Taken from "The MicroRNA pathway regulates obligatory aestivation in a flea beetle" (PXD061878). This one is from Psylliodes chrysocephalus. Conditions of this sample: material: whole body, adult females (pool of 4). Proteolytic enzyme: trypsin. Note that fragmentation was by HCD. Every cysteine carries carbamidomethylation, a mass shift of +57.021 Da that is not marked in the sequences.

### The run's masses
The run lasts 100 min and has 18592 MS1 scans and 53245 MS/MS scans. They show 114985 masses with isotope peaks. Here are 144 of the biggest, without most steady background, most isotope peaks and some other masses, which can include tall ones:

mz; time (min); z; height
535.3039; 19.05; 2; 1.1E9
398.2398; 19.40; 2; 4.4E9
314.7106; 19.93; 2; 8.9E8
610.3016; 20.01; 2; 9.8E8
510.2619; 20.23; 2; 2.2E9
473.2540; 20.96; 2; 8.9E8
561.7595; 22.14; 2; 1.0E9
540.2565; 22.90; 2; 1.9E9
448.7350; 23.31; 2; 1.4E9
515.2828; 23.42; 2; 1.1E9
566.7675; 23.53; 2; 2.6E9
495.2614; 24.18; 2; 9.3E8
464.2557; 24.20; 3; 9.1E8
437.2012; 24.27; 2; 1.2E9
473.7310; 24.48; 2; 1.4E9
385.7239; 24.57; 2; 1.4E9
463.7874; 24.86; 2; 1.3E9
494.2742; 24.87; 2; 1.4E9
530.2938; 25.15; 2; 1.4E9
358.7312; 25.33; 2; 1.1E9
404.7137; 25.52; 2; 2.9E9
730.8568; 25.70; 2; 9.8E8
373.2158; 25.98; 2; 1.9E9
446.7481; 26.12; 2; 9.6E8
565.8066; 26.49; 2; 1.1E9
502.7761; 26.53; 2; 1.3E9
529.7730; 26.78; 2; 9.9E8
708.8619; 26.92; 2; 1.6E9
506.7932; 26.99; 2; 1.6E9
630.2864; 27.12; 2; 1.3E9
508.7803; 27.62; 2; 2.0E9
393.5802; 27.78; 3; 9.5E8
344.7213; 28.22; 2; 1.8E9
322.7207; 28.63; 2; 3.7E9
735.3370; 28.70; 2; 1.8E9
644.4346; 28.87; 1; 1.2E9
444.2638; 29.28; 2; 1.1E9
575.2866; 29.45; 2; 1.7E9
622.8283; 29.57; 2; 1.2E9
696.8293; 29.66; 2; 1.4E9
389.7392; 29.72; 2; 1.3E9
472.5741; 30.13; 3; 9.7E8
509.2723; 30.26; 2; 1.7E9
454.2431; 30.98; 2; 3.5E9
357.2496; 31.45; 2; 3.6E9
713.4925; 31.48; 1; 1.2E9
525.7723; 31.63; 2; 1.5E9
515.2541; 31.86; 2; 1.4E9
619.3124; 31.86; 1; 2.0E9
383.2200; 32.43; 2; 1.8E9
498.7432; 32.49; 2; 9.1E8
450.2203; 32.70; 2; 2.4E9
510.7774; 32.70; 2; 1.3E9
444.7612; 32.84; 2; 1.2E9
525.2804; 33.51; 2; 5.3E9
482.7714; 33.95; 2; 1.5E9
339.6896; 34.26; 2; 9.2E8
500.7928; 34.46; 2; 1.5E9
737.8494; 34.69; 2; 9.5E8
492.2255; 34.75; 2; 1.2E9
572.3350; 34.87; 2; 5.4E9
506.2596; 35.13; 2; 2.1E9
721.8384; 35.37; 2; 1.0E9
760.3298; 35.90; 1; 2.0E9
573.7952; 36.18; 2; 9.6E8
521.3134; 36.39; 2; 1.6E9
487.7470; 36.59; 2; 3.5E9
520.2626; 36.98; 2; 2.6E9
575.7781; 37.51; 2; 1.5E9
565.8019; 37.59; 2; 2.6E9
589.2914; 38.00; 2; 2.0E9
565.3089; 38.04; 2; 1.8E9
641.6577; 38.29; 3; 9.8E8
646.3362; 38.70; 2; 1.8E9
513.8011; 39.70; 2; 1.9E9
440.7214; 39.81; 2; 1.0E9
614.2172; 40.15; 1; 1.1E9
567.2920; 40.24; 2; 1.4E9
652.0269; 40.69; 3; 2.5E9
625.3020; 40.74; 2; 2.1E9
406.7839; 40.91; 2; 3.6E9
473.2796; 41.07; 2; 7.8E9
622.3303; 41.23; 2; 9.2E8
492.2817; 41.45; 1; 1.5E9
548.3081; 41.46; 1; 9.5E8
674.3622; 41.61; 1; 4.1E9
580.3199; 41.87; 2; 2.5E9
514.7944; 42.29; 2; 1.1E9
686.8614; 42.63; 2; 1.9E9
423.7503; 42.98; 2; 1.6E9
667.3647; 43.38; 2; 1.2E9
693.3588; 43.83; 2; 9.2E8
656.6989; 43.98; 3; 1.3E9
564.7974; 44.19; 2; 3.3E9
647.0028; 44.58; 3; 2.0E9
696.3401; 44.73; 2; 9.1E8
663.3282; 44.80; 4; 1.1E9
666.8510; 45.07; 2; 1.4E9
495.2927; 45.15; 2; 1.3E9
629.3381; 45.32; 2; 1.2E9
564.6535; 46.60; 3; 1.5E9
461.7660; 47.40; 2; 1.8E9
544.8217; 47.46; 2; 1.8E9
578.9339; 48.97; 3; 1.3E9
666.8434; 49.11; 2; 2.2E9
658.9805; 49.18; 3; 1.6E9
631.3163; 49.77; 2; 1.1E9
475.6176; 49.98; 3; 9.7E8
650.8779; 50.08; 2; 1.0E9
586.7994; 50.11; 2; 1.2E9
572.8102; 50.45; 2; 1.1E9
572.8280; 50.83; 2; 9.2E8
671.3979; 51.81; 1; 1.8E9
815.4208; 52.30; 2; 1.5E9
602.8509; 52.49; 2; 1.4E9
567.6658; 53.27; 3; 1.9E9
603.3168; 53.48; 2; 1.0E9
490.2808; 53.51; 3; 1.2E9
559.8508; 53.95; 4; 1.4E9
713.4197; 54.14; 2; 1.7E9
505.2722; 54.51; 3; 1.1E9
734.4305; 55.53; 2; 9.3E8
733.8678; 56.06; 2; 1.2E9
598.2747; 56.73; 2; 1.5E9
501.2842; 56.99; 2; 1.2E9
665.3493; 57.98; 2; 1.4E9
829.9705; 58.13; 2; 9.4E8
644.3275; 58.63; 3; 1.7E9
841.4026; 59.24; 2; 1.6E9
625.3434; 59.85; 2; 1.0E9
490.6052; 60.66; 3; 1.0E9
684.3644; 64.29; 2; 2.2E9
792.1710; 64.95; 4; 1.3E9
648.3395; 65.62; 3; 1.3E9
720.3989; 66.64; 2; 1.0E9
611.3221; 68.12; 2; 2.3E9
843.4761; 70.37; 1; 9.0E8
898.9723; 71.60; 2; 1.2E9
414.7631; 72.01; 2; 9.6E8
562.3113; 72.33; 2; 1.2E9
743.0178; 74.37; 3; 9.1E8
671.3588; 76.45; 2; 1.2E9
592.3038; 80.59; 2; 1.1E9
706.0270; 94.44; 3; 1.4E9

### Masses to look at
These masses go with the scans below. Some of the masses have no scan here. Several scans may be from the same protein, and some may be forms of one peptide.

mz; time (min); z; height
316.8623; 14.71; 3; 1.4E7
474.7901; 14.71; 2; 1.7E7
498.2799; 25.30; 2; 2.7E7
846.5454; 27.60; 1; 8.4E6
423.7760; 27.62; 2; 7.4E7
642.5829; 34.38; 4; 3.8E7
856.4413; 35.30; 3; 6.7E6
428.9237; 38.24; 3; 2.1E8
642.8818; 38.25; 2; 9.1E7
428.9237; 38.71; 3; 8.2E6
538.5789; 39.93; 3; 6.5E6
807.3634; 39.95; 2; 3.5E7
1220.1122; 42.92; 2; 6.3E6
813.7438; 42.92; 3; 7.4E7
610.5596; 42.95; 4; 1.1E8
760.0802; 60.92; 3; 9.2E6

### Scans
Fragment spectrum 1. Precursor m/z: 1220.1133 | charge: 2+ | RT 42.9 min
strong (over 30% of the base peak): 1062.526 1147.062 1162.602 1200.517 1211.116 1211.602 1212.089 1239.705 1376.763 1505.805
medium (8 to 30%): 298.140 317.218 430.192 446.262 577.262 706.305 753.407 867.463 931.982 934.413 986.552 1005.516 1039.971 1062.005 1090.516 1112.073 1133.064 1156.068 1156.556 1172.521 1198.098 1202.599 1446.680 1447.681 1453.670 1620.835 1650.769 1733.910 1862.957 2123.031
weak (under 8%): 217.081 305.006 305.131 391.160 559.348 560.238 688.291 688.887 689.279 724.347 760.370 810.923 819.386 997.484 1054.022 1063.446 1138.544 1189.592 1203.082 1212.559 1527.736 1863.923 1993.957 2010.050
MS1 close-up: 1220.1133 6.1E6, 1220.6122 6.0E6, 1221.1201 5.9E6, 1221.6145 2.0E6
Candidate peptides: no reliable match

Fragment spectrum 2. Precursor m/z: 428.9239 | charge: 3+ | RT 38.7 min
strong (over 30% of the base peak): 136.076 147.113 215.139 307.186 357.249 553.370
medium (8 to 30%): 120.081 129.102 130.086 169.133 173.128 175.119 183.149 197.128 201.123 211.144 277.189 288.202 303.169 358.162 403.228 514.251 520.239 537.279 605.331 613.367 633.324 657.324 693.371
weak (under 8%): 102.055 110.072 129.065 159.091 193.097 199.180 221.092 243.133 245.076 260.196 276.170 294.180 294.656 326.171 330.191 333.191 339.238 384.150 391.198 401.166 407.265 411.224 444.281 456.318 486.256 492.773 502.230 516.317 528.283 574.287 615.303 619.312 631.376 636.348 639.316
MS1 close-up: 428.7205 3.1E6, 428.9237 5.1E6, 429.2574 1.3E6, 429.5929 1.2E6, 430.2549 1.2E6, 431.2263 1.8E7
Candidate peptides:
1) FKDEIVPVPIK - firm
Protein: Mitochondrial 3-ketoacyl-coa thiolase (PSYICH_LOCUS5255, A0A9P0CS18)
Ions assigned:
- 147.113: y1
- 260.196: y2
- 357.249: y3
- 456.318: y4
- 553.370: y5
- 277.189: y5 2+
- 276.170: b2
- 391.198: b3
- 520.239: b4
- 633.324: b5
- 129.102: y1-H2O
- 130.086: y1-NH3
- 339.238: y3-H2O
- 502.230: b4-H2O
- 605.331: a5
- 294.180: int. PVP
- 358.162: int. DEI
- 407.265: int. PVPI
- 486.256: int. KDEI
- 102.055: Imm-E
- 120.081: Imm-F

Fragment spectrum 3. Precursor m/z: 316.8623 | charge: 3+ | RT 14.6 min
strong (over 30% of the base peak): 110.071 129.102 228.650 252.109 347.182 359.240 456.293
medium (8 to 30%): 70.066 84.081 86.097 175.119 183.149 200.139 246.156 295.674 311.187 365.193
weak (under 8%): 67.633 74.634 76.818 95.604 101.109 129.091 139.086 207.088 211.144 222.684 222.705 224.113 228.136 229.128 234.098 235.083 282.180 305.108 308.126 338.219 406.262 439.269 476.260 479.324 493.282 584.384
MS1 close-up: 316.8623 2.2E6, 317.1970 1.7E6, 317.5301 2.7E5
Candidate peptides:
1) HNLKPLAR - firm
Protein: Mitochondrial 3-ketoacyl-coa thiolase (PSYICH_LOCUS5255, A0A9P0CS18)
Ions assigned:
- 175.119: y1
- 246.156: y2
- 359.240: y3
- 456.293: y4
- 228.650: y4 2+
- 584.384: y5
- 406.262: y7 2+
- 252.109: b2
- 365.193: b3
- 295.674: b5 2+
- 229.128: y2-NH3
- 439.269: y4-NH3
- 234.098: b2-H2O
- 235.083: b2-NH3
- 347.182: b3-H2O
- 476.260: b4-NH3
- 224.113: a2
- 311.187: p-NH3 3+
- 183.149: int. PL-CO
- 200.139: int. NL-CO
- 211.144: int. PL
- 228.136: int. NL
- 282.180: int. PLA
- 70.066: Imm-P
- 84.081: Imm-K-NH3
- 86.097: Imm-L/I
- 110.071: Imm-H

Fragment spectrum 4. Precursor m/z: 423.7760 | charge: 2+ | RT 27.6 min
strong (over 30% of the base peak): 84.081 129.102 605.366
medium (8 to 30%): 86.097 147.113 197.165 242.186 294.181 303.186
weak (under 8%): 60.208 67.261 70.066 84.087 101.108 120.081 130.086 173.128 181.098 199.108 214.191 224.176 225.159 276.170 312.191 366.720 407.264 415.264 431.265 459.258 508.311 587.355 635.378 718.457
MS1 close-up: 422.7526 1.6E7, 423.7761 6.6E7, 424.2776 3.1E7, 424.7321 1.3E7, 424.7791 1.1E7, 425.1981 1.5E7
Candidate peptides:
1) KLPTLFK - firm
Protein: Mitochondrial 3-ketoacyl-coa thiolase (PSYICH_LOCUS5255, A0A9P0CS18)
Ions assigned:
- 147.113: y1
- 294.181: y2
- 407.264: y3
- 508.311: y4
- 605.366: y5
- 303.186: y5 2+
- 718.457: y6
- 242.186: b2
- 129.102: y1-H2O
- 130.086: y1-NH3
- 276.170: y2-H2O
- 587.355: y5-H2O
- 224.176: b2-H2O
- 225.159: b2-NH3
- 101.108: a1
- 214.191: a2
- 415.264: p-NH3 2+
- 181.098: int. PT-H2O
- 199.108: int. PT
- 312.191: int. LPT
- 459.258: int. PTLF
- 70.066: Imm-P
- 84.081: Imm-K-NH3
- 86.097: Imm-L/I
- 120.081: Imm-F

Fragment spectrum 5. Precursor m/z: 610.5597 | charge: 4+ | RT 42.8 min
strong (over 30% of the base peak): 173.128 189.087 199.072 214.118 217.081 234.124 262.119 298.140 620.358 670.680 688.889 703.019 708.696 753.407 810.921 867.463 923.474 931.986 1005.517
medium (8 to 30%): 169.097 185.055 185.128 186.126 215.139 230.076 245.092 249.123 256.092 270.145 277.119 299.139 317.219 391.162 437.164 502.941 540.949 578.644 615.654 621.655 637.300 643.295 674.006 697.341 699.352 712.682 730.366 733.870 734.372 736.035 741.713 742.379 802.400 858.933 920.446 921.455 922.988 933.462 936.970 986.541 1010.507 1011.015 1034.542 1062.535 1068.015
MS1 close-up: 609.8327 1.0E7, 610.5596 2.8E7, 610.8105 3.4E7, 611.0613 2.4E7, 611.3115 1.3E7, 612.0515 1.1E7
Candidate peptides: none found

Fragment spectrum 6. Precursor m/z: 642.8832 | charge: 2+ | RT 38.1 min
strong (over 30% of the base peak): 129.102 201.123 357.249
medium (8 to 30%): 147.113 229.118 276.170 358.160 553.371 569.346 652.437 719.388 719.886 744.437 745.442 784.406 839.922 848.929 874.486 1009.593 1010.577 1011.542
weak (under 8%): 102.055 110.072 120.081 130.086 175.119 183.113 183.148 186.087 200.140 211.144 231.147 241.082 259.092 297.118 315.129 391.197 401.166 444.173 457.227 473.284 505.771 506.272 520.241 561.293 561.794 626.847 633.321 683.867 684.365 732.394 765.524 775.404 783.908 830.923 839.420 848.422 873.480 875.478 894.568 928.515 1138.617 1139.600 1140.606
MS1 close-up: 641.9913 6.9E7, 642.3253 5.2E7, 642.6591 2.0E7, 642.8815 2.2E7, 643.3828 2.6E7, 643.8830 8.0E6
The same neutral mass as scan 2, at another charge. The peaks in common include scan 2's b2, b3, b4, b5, y1, y3 and y5.
Candidate peptides:
1) FKDEIVPVPIK - firm
Protein: Mitochondrial 3-ketoacyl-coa thiolase (PSYICH_LOCUS5255, A0A9P0CS18)
Ions assigned:
- 147.113: y1
- 357.249: y3
- 553.371: y5
- 652.437: y6
- 765.524: y7
- 894.568: y8
- 1009.593: y9
- 569.346: y10 2+
- 276.170: b2
- 391.197: b3
- 520.241: b4
- 633.321: b5
- 732.394: b6
- 928.515: b8
- 129.102: y1-H2O
- 130.086: y1-NH3
- 457.227: int. DEIV
- 102.055: Imm-E
- 120.081: Imm-F
Probable second peptide in the scan: DLEEANIQHEGTLANLR (3+), giving y1 175.119, b2 229.118, b3 358.160, y4 473.284, y7 744.437, y8 873.480

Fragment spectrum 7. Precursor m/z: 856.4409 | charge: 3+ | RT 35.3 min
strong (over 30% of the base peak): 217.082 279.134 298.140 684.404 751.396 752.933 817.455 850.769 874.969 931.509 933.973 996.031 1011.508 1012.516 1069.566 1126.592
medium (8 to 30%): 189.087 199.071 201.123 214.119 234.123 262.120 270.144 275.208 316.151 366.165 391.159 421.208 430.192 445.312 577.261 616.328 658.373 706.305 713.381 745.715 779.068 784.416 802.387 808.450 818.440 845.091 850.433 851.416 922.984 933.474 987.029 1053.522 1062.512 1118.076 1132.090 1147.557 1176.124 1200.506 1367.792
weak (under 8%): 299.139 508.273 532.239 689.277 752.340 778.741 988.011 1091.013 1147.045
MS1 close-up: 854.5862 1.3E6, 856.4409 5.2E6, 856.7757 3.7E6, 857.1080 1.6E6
Candidate peptides: unassigned

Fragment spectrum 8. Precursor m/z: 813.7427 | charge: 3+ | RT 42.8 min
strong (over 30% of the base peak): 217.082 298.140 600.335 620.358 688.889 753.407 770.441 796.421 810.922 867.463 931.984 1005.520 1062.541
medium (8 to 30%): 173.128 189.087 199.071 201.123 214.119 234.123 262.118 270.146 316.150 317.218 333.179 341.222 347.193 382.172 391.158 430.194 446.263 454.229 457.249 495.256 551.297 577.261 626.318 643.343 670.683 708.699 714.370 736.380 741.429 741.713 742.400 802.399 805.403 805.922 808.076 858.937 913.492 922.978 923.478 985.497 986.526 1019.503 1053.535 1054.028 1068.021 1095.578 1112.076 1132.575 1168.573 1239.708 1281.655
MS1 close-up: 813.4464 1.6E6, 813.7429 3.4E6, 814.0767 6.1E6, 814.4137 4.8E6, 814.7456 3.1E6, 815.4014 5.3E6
Candidate peptides: unidentified

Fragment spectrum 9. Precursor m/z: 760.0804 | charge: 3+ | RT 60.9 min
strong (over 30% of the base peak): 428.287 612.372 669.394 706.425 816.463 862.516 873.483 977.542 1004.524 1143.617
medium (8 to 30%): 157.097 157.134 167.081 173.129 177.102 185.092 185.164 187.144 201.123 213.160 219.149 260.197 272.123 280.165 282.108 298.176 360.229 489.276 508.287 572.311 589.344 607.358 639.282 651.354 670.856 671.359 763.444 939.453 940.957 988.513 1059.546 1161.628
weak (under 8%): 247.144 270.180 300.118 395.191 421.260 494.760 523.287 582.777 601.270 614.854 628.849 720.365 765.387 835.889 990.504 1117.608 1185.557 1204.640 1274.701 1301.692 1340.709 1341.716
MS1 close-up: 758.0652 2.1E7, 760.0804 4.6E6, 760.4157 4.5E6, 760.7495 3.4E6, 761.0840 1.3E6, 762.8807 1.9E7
Candidate peptides:
1) IVAHSVVGVDPSIMGFGPSPAIK - firm
Protein: Mitochondrial 3-ketoacyl-coa thiolase (PSYICH_LOCUS5255, A0A9P0CS18)
Ions assigned:
- 260.197: y2
- 428.287: y4
- 612.372: y6
- 669.394: y7
- 816.463: y8
- 873.483: y9
- 1004.524: y10
- 1117.608: y11
- 1204.640: y12
- 1301.692: y13
- 651.354: y13 2+
- 213.160: b2
- 421.260: b4
- 508.287: b5
- 607.358: b6
- 706.425: b7
- 763.444: b8
- 862.516: b9
- 977.542: b10
- 489.276: b10 2+
- 1161.628: b12
- 1274.701: b13
- 298.176: y6-NH3 2+
- 589.344: b6-H2O
- 1143.617: b12-H2O
- 572.311: b12-H2O 2+
- 628.849: b13-H2O 2+
- 185.164: a2
- 157.097: int. VG
- 167.081: int. PS-H2O
- 173.129: int. SI-CO
- 185.092: int. PS
- 201.123: int. SI
- 272.123: int. GVD
- 282.108: int. DPS-H2O
- 300.118: int. DPS

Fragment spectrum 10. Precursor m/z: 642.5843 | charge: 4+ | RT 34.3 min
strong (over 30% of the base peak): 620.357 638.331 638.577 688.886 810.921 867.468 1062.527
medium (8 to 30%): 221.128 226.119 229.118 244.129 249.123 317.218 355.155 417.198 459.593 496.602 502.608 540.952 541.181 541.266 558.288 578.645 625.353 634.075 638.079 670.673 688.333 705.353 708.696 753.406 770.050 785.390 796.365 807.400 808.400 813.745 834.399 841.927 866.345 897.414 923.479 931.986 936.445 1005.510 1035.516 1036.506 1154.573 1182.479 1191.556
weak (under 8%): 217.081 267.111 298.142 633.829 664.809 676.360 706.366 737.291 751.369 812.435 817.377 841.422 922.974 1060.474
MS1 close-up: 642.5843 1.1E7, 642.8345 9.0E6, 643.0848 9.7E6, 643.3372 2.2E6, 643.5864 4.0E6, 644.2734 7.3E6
Candidate peptides: unassigned

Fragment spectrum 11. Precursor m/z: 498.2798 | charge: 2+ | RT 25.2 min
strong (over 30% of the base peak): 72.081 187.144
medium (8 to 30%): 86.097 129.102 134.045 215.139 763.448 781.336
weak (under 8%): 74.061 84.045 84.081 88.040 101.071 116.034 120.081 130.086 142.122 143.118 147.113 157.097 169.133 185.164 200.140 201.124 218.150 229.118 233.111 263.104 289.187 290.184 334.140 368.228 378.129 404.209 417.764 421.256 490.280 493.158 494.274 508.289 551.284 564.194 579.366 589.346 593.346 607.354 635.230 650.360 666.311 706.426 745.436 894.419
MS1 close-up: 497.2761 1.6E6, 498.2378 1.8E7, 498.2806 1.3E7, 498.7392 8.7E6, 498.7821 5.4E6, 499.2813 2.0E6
Relative to scan 9, the neutral mass is about 1282.67 Da lighter. Shared peaks include scan 9's b4, b5, b6, b7 and b8.
Candidate peptides:
1) IVAHSVVGVD - firm
Protein: Mitochondrial 3-ketoacyl-coa thiolase (PSYICH_LOCUS5255, A0A9P0CS18)
Ions assigned:
- 134.045: y1
- 233.111: y2
- 421.256: b4
- 508.289: b5
- 607.354: b6
- 706.426: b7
- 763.448: b8
- 116.034: y1-H2O
- 490.280: b5-H2O
- 589.346: b6-H2O
- 745.436: b8-H2O
- 185.164: a2
- 579.366: a6
- 72.081: Imm-V
- 86.097: Imm-L/I
- 88.040: Imm-D

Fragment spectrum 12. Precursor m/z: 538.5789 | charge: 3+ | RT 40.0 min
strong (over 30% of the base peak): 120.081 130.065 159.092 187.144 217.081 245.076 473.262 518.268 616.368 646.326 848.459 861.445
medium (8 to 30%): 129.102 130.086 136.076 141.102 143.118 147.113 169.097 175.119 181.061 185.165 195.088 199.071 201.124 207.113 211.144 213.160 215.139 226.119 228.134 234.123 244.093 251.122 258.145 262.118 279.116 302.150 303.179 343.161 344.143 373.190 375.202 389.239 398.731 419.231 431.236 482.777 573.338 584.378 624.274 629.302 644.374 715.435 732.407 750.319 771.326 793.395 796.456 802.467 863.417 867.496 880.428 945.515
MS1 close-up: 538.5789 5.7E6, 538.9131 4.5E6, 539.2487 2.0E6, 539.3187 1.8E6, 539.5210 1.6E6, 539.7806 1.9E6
Candidate peptides:
1) DEVDQFSFQSQQR - firm
Protein: Mitochondrial 3-ketoacyl-coa thiolase (PSYICH_LOCUS5255, A0A9P0CS18)
Ions assigned:
- 175.119: y1
- 303.179: y2
- 431.236: y3
- 518.268: y4
- 646.326: y5
- 793.395: y6
- 880.428: y7
- 245.076: b2
- 344.143: b3
- 251.122: y4-NH3 2+
- 629.302: y5-NH3
- 217.081: a2
- 343.161: int. VDQ
- 120.081: Imm-F

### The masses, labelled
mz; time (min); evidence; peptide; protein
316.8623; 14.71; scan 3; HNLKPLAR; Mitochondrial 3-ketoacyl-coa thiolase (A0A9P0CS18)
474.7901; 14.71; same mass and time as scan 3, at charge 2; HNLKPLAR; Mitochondrial 3-ketoacyl-coa thiolase (A0A9P0CS18)
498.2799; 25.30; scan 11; IVAHSVVGVD; Mitochondrial 3-ketoacyl-coa thiolase (A0A9P0CS18)
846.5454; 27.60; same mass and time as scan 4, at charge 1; KLPTLFK; Mitochondrial 3-ketoacyl-coa thiolase (A0A9P0CS18)
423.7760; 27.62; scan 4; KLPTLFK; Mitochondrial 3-ketoacyl-coa thiolase (A0A9P0CS18)
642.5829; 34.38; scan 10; no label; -
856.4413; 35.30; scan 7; no label; -
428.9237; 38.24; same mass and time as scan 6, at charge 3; FKDEIVPVPIK; Mitochondrial 3-ketoacyl-coa thiolase (A0A9P0CS18)
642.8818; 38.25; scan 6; FKDEIVPVPIK; Mitochondrial 3-ketoacyl-coa thiolase (A0A9P0CS18)
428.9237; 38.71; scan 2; FKDEIVPVPIK; Mitochondrial 3-ketoacyl-coa thiolase (A0A9P0CS18)
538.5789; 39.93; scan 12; DEVDQFSFQSQQR; Mitochondrial 3-ketoacyl-coa thiolase (A0A9P0CS18)
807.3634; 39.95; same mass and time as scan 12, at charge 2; DEVDQFSFQSQQR; Mitochondrial 3-ketoacyl-coa thiolase (A0A9P0CS18)
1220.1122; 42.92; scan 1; no label; -
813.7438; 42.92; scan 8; no label; -
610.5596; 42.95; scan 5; no label; -
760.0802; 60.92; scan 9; IVAHSVVGVDPSIMGFGPSPAIK; Mitochondrial 3-ketoacyl-coa thiolase (A0A9P0CS18)

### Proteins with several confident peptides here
- Scans 2, 3, 4, 6, 9, 11 and 12: 6 peptides of Mitochondrial 3-ketoacyl-coa thiolase (PSYICH_LOCUS5255, A0A9P0CS18). These scans cover residues 180-192, 202-212, 237-243 and 274-304 of its 399 residues.